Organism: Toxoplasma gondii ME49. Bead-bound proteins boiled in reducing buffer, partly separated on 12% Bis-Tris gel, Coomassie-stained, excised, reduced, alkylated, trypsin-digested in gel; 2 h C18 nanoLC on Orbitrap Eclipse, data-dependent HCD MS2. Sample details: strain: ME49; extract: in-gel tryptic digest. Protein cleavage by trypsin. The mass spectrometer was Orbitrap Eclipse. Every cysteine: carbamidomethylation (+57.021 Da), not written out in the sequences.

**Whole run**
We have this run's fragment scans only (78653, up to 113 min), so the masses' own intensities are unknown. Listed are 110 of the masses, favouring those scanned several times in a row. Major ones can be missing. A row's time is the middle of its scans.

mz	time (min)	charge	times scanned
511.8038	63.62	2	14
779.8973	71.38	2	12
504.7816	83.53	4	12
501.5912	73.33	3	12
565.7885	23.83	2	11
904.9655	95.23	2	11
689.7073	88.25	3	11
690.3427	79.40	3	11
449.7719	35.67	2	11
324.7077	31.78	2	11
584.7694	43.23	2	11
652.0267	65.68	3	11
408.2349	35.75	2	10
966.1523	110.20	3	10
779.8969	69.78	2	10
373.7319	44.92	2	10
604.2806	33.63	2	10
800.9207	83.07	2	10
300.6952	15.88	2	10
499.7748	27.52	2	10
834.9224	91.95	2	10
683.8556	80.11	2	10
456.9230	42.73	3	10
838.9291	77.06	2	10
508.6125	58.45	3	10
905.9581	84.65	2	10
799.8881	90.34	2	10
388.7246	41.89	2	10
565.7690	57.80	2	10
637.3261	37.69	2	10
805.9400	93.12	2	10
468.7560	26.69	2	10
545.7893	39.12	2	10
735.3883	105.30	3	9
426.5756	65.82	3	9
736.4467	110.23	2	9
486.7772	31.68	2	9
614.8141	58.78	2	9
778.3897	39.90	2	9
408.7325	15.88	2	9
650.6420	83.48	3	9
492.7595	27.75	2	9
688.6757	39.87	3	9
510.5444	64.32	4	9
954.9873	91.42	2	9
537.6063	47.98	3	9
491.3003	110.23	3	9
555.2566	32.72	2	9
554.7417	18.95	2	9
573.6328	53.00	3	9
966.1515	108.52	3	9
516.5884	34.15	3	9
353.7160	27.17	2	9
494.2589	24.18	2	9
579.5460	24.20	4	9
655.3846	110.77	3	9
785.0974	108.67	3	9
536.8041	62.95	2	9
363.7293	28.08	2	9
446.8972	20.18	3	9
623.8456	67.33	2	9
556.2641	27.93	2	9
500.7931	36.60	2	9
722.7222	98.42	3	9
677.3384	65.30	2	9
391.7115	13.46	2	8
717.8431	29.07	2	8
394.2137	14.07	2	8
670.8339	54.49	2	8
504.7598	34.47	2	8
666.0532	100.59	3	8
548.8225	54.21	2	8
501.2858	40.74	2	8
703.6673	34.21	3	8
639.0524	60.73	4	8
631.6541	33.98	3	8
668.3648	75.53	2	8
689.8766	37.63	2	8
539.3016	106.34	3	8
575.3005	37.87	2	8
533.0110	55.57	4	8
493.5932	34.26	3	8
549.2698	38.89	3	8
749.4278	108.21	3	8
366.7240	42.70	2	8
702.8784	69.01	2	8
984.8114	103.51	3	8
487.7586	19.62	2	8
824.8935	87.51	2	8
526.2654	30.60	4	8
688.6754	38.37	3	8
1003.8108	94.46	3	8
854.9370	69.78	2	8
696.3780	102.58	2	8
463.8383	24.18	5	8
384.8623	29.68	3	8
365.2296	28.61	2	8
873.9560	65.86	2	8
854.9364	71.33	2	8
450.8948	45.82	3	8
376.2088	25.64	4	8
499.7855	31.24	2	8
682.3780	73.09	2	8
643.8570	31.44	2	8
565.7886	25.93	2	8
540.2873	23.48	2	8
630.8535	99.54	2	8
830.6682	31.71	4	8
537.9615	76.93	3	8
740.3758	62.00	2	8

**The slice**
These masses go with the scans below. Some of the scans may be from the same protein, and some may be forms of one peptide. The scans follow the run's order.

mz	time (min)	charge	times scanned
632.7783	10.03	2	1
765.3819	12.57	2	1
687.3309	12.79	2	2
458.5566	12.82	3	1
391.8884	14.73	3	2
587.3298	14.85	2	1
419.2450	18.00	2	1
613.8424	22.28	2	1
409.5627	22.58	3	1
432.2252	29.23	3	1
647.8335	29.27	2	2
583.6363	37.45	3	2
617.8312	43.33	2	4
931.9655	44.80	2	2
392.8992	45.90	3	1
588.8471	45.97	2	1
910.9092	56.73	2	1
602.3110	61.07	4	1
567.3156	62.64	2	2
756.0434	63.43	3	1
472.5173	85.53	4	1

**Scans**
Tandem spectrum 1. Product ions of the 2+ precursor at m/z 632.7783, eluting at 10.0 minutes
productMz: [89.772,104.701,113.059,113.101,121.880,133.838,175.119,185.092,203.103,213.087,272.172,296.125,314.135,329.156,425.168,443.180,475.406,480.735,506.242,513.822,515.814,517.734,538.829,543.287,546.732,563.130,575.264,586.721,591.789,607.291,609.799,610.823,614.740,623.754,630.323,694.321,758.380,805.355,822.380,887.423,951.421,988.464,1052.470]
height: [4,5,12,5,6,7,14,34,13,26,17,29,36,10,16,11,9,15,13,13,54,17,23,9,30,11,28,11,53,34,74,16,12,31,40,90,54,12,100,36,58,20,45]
Assignment: DPTEQSTSM[+15.9949]PR
Confidence: 99%
Fragment ions:
mz,ion
175.119,y1
185.092,a2
213.087,b2
272.172,y2
296.125,b3-H2O
314.135,b3
425.168,b4-H2O
443.180,b4
506.242,y4
517.734,y9-H2O 2+
543.287,y5-CH4SO
575.264,y10 2+
607.291,y5
630.323,y6-CH4SO
694.321,y6
758.380,y7-CH4SO
805.355,y7-NH3
822.380,y7
887.423,y8-CH4SO
951.421,y8
1052.470,y9

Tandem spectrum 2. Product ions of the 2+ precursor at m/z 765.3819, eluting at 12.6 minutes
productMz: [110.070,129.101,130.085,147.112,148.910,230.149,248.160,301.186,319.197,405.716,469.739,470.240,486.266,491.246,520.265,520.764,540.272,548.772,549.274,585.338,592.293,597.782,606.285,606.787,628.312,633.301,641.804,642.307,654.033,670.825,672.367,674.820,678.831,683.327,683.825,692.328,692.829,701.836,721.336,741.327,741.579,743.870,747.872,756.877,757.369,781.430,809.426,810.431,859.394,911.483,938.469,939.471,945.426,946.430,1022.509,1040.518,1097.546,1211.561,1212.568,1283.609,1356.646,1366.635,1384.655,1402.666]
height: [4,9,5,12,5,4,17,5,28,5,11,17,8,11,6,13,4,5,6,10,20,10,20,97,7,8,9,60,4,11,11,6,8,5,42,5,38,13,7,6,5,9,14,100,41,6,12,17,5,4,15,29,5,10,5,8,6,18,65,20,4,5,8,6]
Assignment: RISEVSHETGDATK
Confidence: 99%
Fragment ions:
mz,ion
110.070,H immonium
129.101,y1-H2O
130.085,y1-NH3
147.112,y1
230.149,y2-H2O
248.160,y2
301.186,y3-H2O
319.197,y3
469.739,b8 2+
486.266,b4
491.246,y5
520.265,b9 2+
548.772,b10 2+
549.274,b10 2+ iso1
585.338,b5
592.293,y6
606.285,b11 2+
641.804,b12 2+
672.367,b6
683.327,b13-H2O 2+
692.328,b13 2+
721.336,y7
781.430,a7
809.426,b7
938.469,b8
945.426,y9
1211.561,b11

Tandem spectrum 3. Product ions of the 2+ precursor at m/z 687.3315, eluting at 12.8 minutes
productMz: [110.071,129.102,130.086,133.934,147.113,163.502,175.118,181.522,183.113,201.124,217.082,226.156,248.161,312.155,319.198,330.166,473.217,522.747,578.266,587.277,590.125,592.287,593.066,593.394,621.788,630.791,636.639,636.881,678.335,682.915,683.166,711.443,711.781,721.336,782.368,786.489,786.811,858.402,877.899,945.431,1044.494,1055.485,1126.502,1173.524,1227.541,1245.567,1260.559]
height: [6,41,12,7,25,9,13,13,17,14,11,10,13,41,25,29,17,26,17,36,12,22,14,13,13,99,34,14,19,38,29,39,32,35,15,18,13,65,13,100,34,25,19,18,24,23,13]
Compared with scan 2, this peptide measures about 156.10 Da lighter. Recurring here: scan 2's y1, y2, y3, y6, y7 and y9. Shifted by that mass: scan 2's b4 to 330.166 (b3 here), b8 to 782.368 (b7 here).
Assignment: ISEVSHETGDATK
Confidence: 99%
Fragment ions:
mz,ion
110.071,H immonium
129.102,y1-H2O
130.086,y1-NH3
147.113,y1
183.113,b2-H2O
201.124,b2
217.082,internal SE
248.161,y2
312.155,b3-H2O
319.198,y3
330.166,b3
473.217,y9 2+
522.747,y10 2+
578.266,y11-H2O 2+
587.277,y11 2+
592.287,y6
621.788,y12-H2O 2+
630.791,y12 2+
678.335,precursor-H2O 2+
721.336,y7
782.368,b7
858.402,y8
945.431,y9
1044.494,y10
1055.485,b10
1126.502,b11
1173.524,y11
1227.541,b12
1260.559,y12

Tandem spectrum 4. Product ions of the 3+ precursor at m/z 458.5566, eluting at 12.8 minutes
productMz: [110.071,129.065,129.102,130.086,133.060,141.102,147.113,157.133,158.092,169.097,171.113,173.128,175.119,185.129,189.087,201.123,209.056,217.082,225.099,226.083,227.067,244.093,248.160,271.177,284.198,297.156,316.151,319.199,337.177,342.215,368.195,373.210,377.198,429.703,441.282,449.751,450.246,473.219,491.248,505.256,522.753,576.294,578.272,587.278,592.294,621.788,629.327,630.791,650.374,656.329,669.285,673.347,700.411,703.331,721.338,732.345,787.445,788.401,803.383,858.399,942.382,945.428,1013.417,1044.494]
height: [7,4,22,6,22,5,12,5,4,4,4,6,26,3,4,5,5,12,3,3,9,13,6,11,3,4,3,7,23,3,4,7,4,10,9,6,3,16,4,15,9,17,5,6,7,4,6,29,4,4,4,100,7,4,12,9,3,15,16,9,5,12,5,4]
The same neutral mass as scan 3, in a different charge state and at about the same time. The peaks in common include that scan's y7, y8, y9, y9 2+, y10, y10 2+, y11 2+ and y12 2+.
Assignment: ISEVSHETGDATK
Confidence: 99%
Fragment ions:
mz,ion
110.071,H immonium
129.102,y1-H2O
130.086,y1-NH3
147.113,y1
173.128,a2
201.123,b2
248.160,y2
316.151,internal SEV
319.199,y3
429.703,y8 2+
473.219,y9 2+
491.248,y5
522.753,y10 2+
578.272,y11-H2O 2+
587.278,y11 2+
592.294,y6
621.788,y12-H2O 2+
630.791,y12 2+
703.331,y7-H2O
721.338,y7
858.399,y8
945.428,y9
1044.494,y10
Further peaks fit a co-eluting peptide: DQPAQAMR (2+, m/z 458.72): y1 175.119, b2 244.093, y3 377.198, y4 505.256, y5 576.294, y6 673.347

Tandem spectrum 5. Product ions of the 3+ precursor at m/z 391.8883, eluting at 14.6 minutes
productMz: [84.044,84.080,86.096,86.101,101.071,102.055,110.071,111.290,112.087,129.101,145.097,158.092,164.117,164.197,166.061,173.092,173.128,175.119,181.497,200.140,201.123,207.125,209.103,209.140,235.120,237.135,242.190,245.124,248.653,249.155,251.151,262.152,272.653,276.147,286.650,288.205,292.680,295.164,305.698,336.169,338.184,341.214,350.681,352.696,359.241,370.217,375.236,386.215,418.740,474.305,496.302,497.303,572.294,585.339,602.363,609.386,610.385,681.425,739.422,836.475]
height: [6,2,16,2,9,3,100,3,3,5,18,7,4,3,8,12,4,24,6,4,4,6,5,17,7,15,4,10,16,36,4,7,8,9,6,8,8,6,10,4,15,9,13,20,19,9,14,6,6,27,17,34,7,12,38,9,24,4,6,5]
Assignment: HVTPHQVLSR
Confidence: 99%
Fragment ions:
mz,ion
84.044,Q-NH3 immonium
86.096,L/I immonium
101.071,Q immonium
110.071,H immonium
112.087,R-NH3 immonium
158.092,y1-NH3
173.128,internal VT-CO
175.119,y1
201.123,internal VT
207.125,internal PH-CO
209.140,a2
235.120,internal PH
237.135,b2
245.124,y2-NH3
262.152,y2
286.650,b5 2+
292.680,y5-H2O 2+
336.169,internal TPH
338.184,b3
350.681,b6 2+
370.217,y6 2+
375.236,y3
386.215,precursor-NH3 3+
418.740,y7 2+
474.305,y4
572.294,b5
585.339,y5-NH3
602.363,y5
739.422,y6
836.475,y7

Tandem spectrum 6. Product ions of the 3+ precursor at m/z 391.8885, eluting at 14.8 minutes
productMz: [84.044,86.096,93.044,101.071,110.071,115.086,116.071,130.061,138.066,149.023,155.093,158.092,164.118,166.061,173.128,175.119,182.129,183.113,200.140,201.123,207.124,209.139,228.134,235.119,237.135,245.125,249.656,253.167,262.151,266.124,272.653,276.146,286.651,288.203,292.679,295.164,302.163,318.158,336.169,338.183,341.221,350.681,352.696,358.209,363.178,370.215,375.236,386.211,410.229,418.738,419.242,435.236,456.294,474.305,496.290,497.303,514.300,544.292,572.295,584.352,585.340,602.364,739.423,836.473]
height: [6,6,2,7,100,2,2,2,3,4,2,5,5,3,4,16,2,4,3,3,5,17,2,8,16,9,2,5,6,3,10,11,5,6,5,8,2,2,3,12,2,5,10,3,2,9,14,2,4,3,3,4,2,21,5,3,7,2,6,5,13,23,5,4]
The same precursor as scan 5 and at about the same time. Shared peaks include scan 5's y2, y3, y4, y5, y6, y6 2+, y7 and y7 2+.
Assignment: HVTPHQVLSR
Confidence: 99%
Fragment ions:
mz,ion
84.044,Q-NH3 immonium
86.096,L/I immonium
101.071,Q immonium
110.071,H immonium
158.092,y1-NH3
173.128,internal VT-CO
175.119,y1
183.113,internal VT-H2O
200.140,internal QV-CO
201.123,internal VT
207.124,internal PH-CO
209.139,a2
228.134,internal QV
235.119,internal PH
237.135,b2
245.125,y2-NH3
262.151,y2
266.124,internal HQ
286.651,b5 2+
292.679,y5-H2O 2+
318.158,internal TPH-H2O
336.169,internal TPH
338.183,b3
341.221,internal QVL
350.681,b6 2+
358.209,y3-NH3
363.178,internal PHQ
370.215,y6 2+
375.236,y3
386.211,precursor-NH3 3+
410.229,y7-NH3 2+
418.738,y7 2+
419.242,y7 2+ iso1
435.236,b4
456.294,y4-H2O
474.305,y4
572.295,b5
584.352,y5-H2O
585.340,y5-NH3
602.364,y5
739.423,y6
836.473,y7

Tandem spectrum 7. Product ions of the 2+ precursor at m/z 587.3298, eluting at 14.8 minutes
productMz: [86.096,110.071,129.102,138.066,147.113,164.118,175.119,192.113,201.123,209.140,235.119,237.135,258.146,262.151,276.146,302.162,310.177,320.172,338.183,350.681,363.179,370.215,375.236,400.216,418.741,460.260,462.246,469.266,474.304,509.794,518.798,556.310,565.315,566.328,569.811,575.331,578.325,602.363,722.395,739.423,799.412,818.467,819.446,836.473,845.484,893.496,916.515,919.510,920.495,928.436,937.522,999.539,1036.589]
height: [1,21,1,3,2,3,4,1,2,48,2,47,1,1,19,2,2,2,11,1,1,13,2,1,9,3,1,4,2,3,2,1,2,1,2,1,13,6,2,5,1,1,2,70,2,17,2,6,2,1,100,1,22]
Same neutral mass as scan 6, at another charge and at about the same time. Shared peaks include scan 6's y2, y3, y4, y5, y6, y6 2+, y7 and y7 2+.
Assignment: HVTPHQVLSR
Confidence: 99%
Fragment ions:
mz,ion
86.096,L/I immonium
110.071,H immonium
175.119,y1
201.123,internal VT
209.140,a2
235.119,internal PH
237.135,b2
262.151,y2
320.172,b3-H2O
338.183,b3
350.681,b6 2+
363.179,internal PHQ
370.215,y6 2+
375.236,y3
400.216,b7 2+
418.741,y7 2+
460.260,y8-H2O 2+
462.246,internal PHQV
469.266,y8 2+
474.304,y4
509.794,y9-H2O 2+
518.798,y9 2+
575.331,internal PHQVL
578.325,precursor-H2O 2+
602.363,y5
722.395,y6-NH3
739.423,y6
818.467,y7-H2O
819.446,y7-NH3
836.473,y7
919.510,y8-H2O
920.495,y8-NH3
937.522,y8
999.539,b9
1036.589,y9

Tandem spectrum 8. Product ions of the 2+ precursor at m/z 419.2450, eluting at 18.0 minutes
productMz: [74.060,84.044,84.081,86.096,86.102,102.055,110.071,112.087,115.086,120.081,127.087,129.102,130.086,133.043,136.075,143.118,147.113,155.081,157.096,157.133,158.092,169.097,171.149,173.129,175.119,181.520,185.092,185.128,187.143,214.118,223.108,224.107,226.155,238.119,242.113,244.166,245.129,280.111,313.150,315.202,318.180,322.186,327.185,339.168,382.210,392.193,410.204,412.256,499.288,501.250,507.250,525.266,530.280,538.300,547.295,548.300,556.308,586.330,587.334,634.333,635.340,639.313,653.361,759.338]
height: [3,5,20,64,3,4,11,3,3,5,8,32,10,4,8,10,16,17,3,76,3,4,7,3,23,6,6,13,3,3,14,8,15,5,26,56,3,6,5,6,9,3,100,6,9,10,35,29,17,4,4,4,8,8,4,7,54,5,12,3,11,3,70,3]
Assignment: ALPGSPAPK
Confidence: 99%
Fragment ions:
mz,ion
84.081,K-NH3 immonium
86.096,L/I immonium
127.087,internal PG-CO
129.102,y1-H2O
130.086,y1-NH3
147.113,y1
155.081,internal PG
157.096,internal SP-CO
157.133,a2
169.097,internal PA
185.092,internal SP
185.128,b2
226.155,y2-H2O
242.113,internal PGS
244.166,y2
313.150,internal GSPA
315.202,y3
318.180,y7-H2O 2+
327.185,y7 2+
339.168,internal PGSP
410.204,internal PGSPA
412.256,y4
499.288,y5
538.300,y6-H2O
556.308,y6
653.361,y7

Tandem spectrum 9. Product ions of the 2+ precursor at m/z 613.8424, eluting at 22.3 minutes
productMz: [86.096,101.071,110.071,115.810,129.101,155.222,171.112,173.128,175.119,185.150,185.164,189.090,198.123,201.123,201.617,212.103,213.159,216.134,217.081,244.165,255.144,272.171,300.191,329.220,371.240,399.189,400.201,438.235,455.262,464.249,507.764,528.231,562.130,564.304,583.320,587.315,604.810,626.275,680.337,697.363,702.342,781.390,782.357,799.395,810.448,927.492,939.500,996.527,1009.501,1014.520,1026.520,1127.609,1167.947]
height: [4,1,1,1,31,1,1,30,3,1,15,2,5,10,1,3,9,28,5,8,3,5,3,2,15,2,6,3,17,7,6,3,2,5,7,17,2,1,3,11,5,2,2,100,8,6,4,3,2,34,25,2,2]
Assignment: VLSKPDTDVPR
Confidence: 99%
Fragment ions:
mz,ion
86.096,L/I immonium
175.119,y1
185.164,a2
198.123,internal SK-H2O
213.159,b2
216.134,internal SK
217.081,internal DT
255.144,y2-NH3
272.171,y2
300.191,b3
329.220,internal LSK
371.240,y3
400.201,y7 2+
464.249,y8 2+
507.764,y9 2+
528.231,internal PDTDV
564.304,y10 2+
587.315,y5
702.342,y6
781.390,y7-H2O
799.395,y7
927.492,y8
1014.520,y9
1127.609,y10
Further peaks fit a co-eluting peptide: TVSEINGAPNPK (2+, m/z 613.82): b2 201.123, y2 244.165, y4 455.262, y6 583.320, y7 697.363, y8 810.448, y10 1026.520

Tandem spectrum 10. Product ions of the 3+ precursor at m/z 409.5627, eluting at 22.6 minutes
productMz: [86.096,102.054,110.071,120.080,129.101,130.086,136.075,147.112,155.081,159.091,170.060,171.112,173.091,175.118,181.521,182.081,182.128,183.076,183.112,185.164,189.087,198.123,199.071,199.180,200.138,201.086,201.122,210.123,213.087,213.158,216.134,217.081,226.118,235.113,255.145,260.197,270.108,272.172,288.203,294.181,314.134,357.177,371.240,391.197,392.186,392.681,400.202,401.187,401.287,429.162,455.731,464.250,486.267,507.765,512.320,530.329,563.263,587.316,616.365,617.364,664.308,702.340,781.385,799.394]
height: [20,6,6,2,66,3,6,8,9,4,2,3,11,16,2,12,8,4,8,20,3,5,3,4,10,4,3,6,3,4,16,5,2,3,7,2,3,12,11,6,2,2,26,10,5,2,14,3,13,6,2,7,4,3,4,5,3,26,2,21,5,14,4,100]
The same neutral mass as scan 9, in a different charge state and at about the same time. The peaks in common include scan 9's y2, y3, y5, y6, y7, y7 2+, y8 2+ and y9 2+.
Assignment: VLSKPDTDVPR
Confidence: 99%
Fragment ions:
mz,ion
86.096,L/I immonium
175.118,y1
183.112,internal LS-H2O
185.164,a2
189.087,internal DT-CO
198.123,internal SK-H2O
199.071,internal DT-H2O
201.122,internal LS
213.087,internal PD
213.158,b2
216.134,internal SK
217.081,internal DT
255.145,y2-NH3
272.172,y2
314.134,internal PDT
371.240,y3
391.197,y7-H2O 2+
400.202,y7 2+
429.162,internal PDTD
455.731,y8-NH3 2+
464.250,y8 2+
486.267,y4
507.765,y9 2+
587.316,y5
702.340,y6
781.385,y7-H2O
799.394,y7

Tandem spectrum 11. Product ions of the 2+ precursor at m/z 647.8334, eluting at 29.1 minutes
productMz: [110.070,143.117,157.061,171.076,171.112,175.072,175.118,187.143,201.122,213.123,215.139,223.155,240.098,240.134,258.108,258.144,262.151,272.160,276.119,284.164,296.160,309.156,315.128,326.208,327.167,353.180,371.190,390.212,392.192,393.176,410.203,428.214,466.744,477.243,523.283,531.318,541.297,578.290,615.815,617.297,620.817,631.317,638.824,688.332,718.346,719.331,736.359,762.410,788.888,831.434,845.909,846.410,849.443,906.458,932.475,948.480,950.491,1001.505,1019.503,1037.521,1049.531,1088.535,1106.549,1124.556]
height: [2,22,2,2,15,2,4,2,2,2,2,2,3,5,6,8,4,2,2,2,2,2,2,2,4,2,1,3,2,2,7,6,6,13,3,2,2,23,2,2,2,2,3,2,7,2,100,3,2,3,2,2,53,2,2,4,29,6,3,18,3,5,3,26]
Assignment: GLSSTLSATSQSR
Confidence: 99%
Fragment ions:
mz,ion
143.117,a2
157.061,internal SS-H2O
171.112,b2
175.072,internal SS
175.118,y1
187.143,internal TL-CO
201.122,internal LS
215.139,internal TL
240.134,b3-H2O
258.108,internal SST-H2O
258.144,b3
262.151,y2
272.160,internal LSA
276.119,internal SST
327.167,b4-H2O
390.212,y3
428.214,b5-H2O
466.744,y9-H2O 2+
477.243,y4
541.297,b6-H2O
578.290,y5
631.317,y6-H2O
638.824,precursor-H2O 2+
718.346,y7-H2O
719.331,y7-NH3
736.359,y7
831.434,y8-H2O
849.443,y8
932.475,y9-H2O
950.491,y9
1019.503,y10-H2O
1037.521,y10
1106.549,y11-H2O
1124.556,y11

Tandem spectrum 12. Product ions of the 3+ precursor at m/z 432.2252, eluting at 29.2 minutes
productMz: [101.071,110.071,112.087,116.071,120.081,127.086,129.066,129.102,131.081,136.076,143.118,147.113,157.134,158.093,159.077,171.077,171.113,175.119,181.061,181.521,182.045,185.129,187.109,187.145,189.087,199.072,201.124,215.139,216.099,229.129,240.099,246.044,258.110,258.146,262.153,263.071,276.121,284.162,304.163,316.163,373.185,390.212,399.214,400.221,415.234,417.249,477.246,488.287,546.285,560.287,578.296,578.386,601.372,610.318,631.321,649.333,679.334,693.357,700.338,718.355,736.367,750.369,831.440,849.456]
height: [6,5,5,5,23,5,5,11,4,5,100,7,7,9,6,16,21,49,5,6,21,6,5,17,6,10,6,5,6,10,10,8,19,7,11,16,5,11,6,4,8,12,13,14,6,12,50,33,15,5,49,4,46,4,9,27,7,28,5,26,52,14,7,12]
The same neutral mass as scan 11, at another charge and at about the same time. The peaks in common include scan 11's b3, y1, y2, y3, y4, y5, y7 and y8.
Assignment: GLSSTLSATSQSR
Confidence: 99%
Fragment ions:
mz,ion
101.071,Q immonium
112.087,R-NH3 immonium
131.081,internal SA-CO
143.118,a2
158.093,y1-NH3
159.077,internal SA
171.077,internal ST-H2O
171.113,b2
175.119,y1
187.145,internal TL-CO
189.087,internal ST
201.124,internal LS
215.139,internal TL
216.099,internal SQ
258.110,internal SST-H2O
258.146,b3
262.153,y2
276.121,internal SST
316.163,y6-H2O 2+
373.185,y3-NH3
390.212,y3
477.246,y4
560.287,y5-H2O
578.296,y5
610.318,y12-H2O 2+
631.321,y6-H2O
649.333,y6
718.355,y7-H2O
736.367,y7
831.440,y8-H2O
849.456,y8

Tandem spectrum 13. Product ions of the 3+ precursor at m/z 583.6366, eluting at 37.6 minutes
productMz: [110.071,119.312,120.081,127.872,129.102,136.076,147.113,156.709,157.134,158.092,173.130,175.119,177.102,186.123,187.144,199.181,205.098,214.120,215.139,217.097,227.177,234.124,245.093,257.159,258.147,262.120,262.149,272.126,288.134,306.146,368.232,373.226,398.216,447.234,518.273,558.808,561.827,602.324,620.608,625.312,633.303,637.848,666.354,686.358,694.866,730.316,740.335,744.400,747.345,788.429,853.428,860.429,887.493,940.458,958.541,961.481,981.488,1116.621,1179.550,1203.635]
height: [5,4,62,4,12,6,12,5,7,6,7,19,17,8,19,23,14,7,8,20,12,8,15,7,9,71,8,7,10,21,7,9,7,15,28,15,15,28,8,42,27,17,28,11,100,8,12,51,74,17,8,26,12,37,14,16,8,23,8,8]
Assignment: FNVGGASGTAVVREEQK
Confidence: 99%
Fragment ions:
mz,ion
120.081,F immonium
129.102,y1-H2O
147.113,y1
186.123,internal NV-CO
214.120,internal NV
234.124,a2
245.093,b2-NH3
258.147,y2-NH3
262.120,b2
558.808,y10 2+
602.324,y11 2+
633.303,b7
637.848,y12 2+
666.354,y13 2+
686.358,y14-NH3 2+
694.866,y14 2+
744.400,y15 2+
788.429,y6
887.493,y7
958.541,y8
961.481,b11
1116.621,y10
1203.635,y11

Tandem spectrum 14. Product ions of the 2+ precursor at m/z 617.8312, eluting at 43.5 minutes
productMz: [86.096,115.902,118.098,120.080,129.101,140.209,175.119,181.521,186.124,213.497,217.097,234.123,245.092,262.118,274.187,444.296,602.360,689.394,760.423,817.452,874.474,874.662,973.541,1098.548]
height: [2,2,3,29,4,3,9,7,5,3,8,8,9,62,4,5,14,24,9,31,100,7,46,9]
Against scan 13, the neutral mass is about 514.24 Da lighter. The peaks in common include scan 13's b2. Shifted by that mass: scan 13's y6 to 274.187 (y2 here), y8 to 444.296 (y4 here), y11 to 689.394 (y7 here).
Assignment: FNVGGASGTAVVR
Confidence: 99%
Fragment ions:
mz,ion
120.080,F immonium
175.119,y1
234.123,a2
245.092,b2-NH3
262.118,b2
274.187,y2
444.296,y4
602.360,y6
689.394,y7
760.423,y8
817.452,y9
874.474,y10
973.541,y11

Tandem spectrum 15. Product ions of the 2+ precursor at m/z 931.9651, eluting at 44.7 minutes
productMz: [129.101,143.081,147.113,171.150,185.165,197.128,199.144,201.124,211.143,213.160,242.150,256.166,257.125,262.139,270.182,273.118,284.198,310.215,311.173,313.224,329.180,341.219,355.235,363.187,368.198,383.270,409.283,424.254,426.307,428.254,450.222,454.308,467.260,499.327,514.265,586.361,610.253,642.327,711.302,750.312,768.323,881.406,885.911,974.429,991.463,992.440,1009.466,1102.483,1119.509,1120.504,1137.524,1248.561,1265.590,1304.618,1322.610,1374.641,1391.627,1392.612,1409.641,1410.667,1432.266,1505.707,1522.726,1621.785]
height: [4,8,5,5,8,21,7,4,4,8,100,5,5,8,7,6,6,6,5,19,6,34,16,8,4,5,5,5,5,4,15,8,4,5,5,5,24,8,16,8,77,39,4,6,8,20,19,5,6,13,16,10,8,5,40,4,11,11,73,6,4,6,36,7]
Assignment: AAVVLSGQQQLGTCSTDK
Confidence: 99%
Fragment ions:
mz,ion
129.101,y1-H2O
143.081,b2
147.113,y1
171.150,internal VV-CO
185.165,internal VL-CO
199.144,internal VV
201.124,internal LS
213.160,internal VL
242.150,b3
257.125,internal QQ
262.139,y2
270.182,internal AVV
313.224,a4
341.219,b4
363.187,y3
383.270,internal AVVL
426.307,a5
450.222,y4
454.308,b5
610.253,y5
711.302,y6
750.312,y7-H2O
768.323,y7
881.406,y8
991.463,y9-H2O
992.440,y9-NH3
1009.466,y9
1119.509,y10-H2O
1120.504,y10-NH3
1137.524,y10
1248.561,y11-NH3
1265.590,y11
1322.610,y12
1391.627,y13-H2O
1392.612,y13-NH3
1409.641,y13
1505.707,y14-NH3
1522.726,y14
1621.785,y15

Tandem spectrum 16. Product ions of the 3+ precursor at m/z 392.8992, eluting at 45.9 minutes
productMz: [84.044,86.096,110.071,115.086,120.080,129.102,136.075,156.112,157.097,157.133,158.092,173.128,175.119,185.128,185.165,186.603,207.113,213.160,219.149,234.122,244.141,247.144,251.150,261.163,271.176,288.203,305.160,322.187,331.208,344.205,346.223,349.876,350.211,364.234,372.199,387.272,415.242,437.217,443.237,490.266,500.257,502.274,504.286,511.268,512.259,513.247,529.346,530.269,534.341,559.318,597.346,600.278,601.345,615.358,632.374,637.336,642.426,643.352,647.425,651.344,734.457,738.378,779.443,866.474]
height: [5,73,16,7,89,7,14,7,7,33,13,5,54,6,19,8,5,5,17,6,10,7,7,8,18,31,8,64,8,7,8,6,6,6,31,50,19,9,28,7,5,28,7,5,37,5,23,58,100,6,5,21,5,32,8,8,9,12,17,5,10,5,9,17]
Assignment: RSQASIFVLR
Confidence: 99%
Fragment ions:
mz,ion
84.044,Q-NH3 immonium
86.096,L/I immonium
120.080,F immonium
158.092,y1-NH3
175.119,y1
185.165,internal VL-CO
186.603,b3 2+
213.160,internal VL
219.149,internal FV-CO
244.141,b2
247.144,internal FV
271.176,y2-NH3
288.203,y2
344.205,a3
372.199,b3
387.272,y3
415.242,a4
443.237,b4
502.274,a5
512.259,b5-H2O
513.247,b5-NH3
530.269,b5
534.341,y4
615.358,a6
643.352,b6
647.425,y5
734.457,y6

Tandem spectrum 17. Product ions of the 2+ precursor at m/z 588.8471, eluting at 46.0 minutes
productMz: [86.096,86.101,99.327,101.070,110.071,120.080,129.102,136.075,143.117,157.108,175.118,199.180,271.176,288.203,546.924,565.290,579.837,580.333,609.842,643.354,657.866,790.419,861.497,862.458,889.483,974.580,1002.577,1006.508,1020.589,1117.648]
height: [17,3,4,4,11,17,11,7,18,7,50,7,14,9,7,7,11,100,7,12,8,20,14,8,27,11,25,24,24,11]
The same neutral mass as scan 16, at another charge and at about the same time. The peaks in common include that scan's b6, y1 and y2.
Assignment: RSQASIFVLR
Confidence: 99%
Fragment ions:
mz,ion
86.096,L/I immonium
101.070,Q immonium
120.080,F immonium
157.108,y1-H2O
175.118,y1
271.176,y2-NH3
288.203,y2
579.837,precursor-H2O 2+
580.333,precursor-NH3 2+
643.354,b6
790.419,b7
861.497,a8
889.483,b8
974.580,a9
1002.577,b9
1020.589,y9

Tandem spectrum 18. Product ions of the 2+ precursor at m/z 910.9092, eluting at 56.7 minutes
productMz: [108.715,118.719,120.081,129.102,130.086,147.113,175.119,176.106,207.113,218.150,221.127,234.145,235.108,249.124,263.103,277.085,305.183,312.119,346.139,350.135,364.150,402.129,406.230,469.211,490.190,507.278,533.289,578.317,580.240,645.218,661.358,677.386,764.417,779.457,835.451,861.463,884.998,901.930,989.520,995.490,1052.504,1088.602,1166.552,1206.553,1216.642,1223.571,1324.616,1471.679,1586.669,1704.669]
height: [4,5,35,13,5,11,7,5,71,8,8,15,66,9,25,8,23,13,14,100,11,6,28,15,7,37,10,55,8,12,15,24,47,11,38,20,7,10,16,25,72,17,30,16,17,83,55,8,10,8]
Assignment: SFDFTGNGCASVATTSAK
Confidence: 99%
Fragment ions:
mz,ion
120.081,F immonium
129.102,y1-H2O
130.086,y1-NH3
147.113,y1
207.113,a2
218.150,y2
221.127,internal FT-CO
235.108,b2
249.124,internal FT
263.103,internal FD
305.183,y3
346.139,internal DFT-H2O
350.135,b3
364.150,internal DFT
406.230,y4
507.278,y5
578.317,y6
580.240,b5-H2O
677.386,y7
764.417,y8
835.451,y9
995.490,y10
1052.504,y11
1166.552,y12
1206.553,y13-NH3
1223.571,y13
1324.616,y14
1471.679,y15

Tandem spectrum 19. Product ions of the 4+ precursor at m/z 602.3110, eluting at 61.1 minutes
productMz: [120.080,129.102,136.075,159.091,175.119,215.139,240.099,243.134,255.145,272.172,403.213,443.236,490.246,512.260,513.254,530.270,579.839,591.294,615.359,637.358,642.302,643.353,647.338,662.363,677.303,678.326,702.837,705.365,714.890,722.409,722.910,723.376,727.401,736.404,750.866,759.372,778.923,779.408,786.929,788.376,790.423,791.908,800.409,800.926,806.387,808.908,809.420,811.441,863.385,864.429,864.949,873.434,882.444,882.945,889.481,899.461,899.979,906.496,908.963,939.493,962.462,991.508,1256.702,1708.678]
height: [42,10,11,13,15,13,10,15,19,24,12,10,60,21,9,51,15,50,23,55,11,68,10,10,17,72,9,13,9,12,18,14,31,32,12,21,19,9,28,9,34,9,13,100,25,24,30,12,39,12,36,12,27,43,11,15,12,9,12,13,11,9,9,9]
Relative to scan 17, this peptide measures about 1229.54 Da heavier. Recurring here: that scan's b6, b7, b8 and y1.
Assignment: RSQASIFVLRDPTEQSTSMPR
Confidence: 99%
Fragment ions:
mz,ion
120.080,F immonium
175.119,y1
255.145,y2-NH3
272.172,y2
403.213,y3
443.236,b4
490.246,y4
512.260,b5-H2O
530.270,b5
579.839,b10 2+
591.294,y5
615.359,a6
637.358,b11 2+
643.353,b6
678.326,y6
702.837,y12 2+
727.401,b13-H2O 2+
736.404,b13 2+
750.866,y13-NH3 2+
759.372,y13 2+
788.376,y7-H2O
790.423,b7
800.926,b14 2+
806.387,y7
808.908,y14 2+
864.949,b15 2+
873.434,y15-H2O 2+
882.444,y15 2+
882.945,y15 2+ iso1
889.481,b8
899.461,b16-H2O 2+

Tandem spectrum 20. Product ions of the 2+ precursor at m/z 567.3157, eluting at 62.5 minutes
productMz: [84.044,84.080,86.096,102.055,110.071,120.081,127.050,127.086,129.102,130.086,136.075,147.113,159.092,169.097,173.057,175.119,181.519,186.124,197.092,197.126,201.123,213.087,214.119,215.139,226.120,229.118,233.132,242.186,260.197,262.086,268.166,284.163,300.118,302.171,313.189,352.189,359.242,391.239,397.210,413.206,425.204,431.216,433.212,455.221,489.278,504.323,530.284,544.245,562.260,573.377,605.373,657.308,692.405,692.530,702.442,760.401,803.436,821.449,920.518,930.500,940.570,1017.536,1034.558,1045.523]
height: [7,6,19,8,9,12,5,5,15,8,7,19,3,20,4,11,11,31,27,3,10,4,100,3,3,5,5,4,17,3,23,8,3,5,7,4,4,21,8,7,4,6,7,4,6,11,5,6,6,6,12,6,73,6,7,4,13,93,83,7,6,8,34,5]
Assignment: VNVESTLMLK
Confidence: 99%
Fragment ions:
mz,ion
84.044,E-H2O immonium
84.080,K-NH3 immonium
86.096,L/I immonium
102.055,E immonium
129.102,y1-H2O
130.086,y1-NH3
147.113,y1
186.124,a2
197.092,b2-NH3
201.123,internal VE-CO
214.119,b2
215.139,internal TL
229.118,internal VE
242.186,y2-H2O
260.197,y2
284.163,internal STL-H2O
302.171,internal STL
313.189,b3
391.239,y3
425.204,b4-NH3
431.216,internal ESTL
433.212,internal STLM
504.323,y4
605.373,y5
692.405,y6
803.436,y7-H2O
821.449,y7
920.518,y8
1017.536,y9-NH3
1034.558,y9

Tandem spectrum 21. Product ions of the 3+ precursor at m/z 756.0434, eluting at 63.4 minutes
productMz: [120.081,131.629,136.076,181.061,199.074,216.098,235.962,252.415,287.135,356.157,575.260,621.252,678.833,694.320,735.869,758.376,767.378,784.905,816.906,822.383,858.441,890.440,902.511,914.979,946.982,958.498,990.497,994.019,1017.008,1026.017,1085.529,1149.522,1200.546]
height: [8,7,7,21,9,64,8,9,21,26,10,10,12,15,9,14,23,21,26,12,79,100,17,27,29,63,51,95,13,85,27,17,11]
Relative to scan 1, the neutral mass is about 1001.57 Da heavier. Shared peaks include that scan's y6, y7 and y10 2+.
Assignment: SQASIFVLRDPTEQSTSM[+15.9949]PR
Confidence: 90%
Fragment ions:
mz,ion
120.081,F immonium
199.074,b2-NH3
216.098,b2
287.135,b3
356.157,b4-H2O
575.260,y10 2+
694.320,y6
758.376,y7-CH4SO
767.378,y13 2+
784.905,y14-CH4SO 2+
816.906,y14 2+
822.383,y7
858.441,y15-CH4SO 2+
890.440,y15 2+
914.979,y16-CH4SO 2+
946.982,y16 2+
958.498,y17-CH4SO 2+
990.497,y17 2+
994.019,y18-CH4SO 2+
1017.008,y18-H2O 2+
1026.017,y18 2+
1085.529,y10-CH4SO
1149.522,y10
1200.546,y11-CH4SO

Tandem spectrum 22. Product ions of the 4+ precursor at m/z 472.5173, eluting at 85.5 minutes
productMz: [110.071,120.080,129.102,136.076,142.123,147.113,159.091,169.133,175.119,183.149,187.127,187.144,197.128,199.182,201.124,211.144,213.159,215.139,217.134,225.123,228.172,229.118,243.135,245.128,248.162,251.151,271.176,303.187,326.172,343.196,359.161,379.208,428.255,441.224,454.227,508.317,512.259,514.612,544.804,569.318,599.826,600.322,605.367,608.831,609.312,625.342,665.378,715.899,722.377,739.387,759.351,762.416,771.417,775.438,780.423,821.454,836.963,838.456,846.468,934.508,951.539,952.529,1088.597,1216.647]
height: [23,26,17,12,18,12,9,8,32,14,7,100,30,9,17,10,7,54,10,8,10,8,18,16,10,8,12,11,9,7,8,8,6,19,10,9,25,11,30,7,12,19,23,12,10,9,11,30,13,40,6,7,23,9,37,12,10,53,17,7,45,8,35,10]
Assignment: ITLETLQHLVNLAHER
Confidence: 99%
Fragment ions:
mz,ion
110.071,H immonium
175.119,y1
187.144,a2
197.128,b2-H2O
213.159,internal LV
215.139,b2
225.123,internal LE-H2O
243.135,internal LE
251.151,internal HL
343.196,internal TLQ
379.208,internal LQH
441.224,y3
512.259,y4
544.804,y9 2+
599.826,y10-H2O 2+
600.322,y10-NH3 2+
608.831,y10 2+
625.342,y5
665.378,y11 2+
715.899,y12 2+
739.387,y6
771.417,y13-H2O 2+
780.423,y13 2+
836.963,y14 2+
838.456,y7
934.508,y8-NH3
951.539,y8
1088.597,y9
1216.647,y10

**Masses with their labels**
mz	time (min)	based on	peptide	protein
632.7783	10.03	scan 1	DPTEQSTSM[+15.9949]PR	Uncharacterized protein (S8F0C2)
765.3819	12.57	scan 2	RISEVSHETGDATK	Uncharacterized protein (S8F0C2)
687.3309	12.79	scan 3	ISEVSHETGDATK	Uncharacterized protein (S8F0C2)
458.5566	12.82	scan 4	ISEVSHETGDATK	Uncharacterized protein (S8F0C2)
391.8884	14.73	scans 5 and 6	HVTPHQVLSR	Uncharacterized protein (S8F0C2)
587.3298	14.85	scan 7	HVTPHQVLSR	Uncharacterized protein (S8F0C2)
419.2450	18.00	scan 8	ALPGSPAPK	Uncharacterized protein (S8F0C2)
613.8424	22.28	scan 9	VLSKPDTDVPR	Uncharacterized protein (S8F0C2)
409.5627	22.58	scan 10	VLSKPDTDVPR	Uncharacterized protein (S8F0C2)
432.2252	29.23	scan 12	GLSSTLSATSQSR	Uncharacterized protein (S8F0C2)
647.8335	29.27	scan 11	GLSSTLSATSQSR	Uncharacterized protein (S8F0C2)
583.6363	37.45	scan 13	FNVGGASGTAVVREEQK	Uncharacterized protein (S8F0C2)
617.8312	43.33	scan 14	FNVGGASGTAVVR	Uncharacterized protein (S8F0C2)
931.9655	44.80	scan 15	AAVVLSGQQQLGTCSTDK	Uncharacterized protein (S8F0C2)
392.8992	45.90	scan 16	RSQASIFVLR	Uncharacterized protein (S8F0C2)
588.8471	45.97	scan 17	RSQASIFVLR	Uncharacterized protein (S8F0C2)
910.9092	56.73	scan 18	SFDFTGNGCASVATTSAK	Uncharacterized protein (S8F0C2)
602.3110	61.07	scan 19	RSQASIFVLRDPTEQSTSMPR	Uncharacterized protein (S8F0C2)
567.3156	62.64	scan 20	VNVESTLMLK	Uncharacterized protein (S8F0C2)
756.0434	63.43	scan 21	SQASIFVLRDPTEQSTSM[+15.9949]PR	Uncharacterized protein (S8F0C2)
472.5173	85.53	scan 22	ITLETLQHLVNLAHER	GPI

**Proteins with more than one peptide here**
- Scans 1, 2, 3, 4, 5, 6, 7, 8, 9, 10, 11, 12, 13, 14, 15, 16, 17, 18, 19, 20 and 21: 15 peptides of Uncharacterized protein (TGME49_255160, S8F0C2). These scans cover residues 234-277, 321-330, 344-353, 375-392, 395-415, 423-451 and 616-624 of its 1159 residues.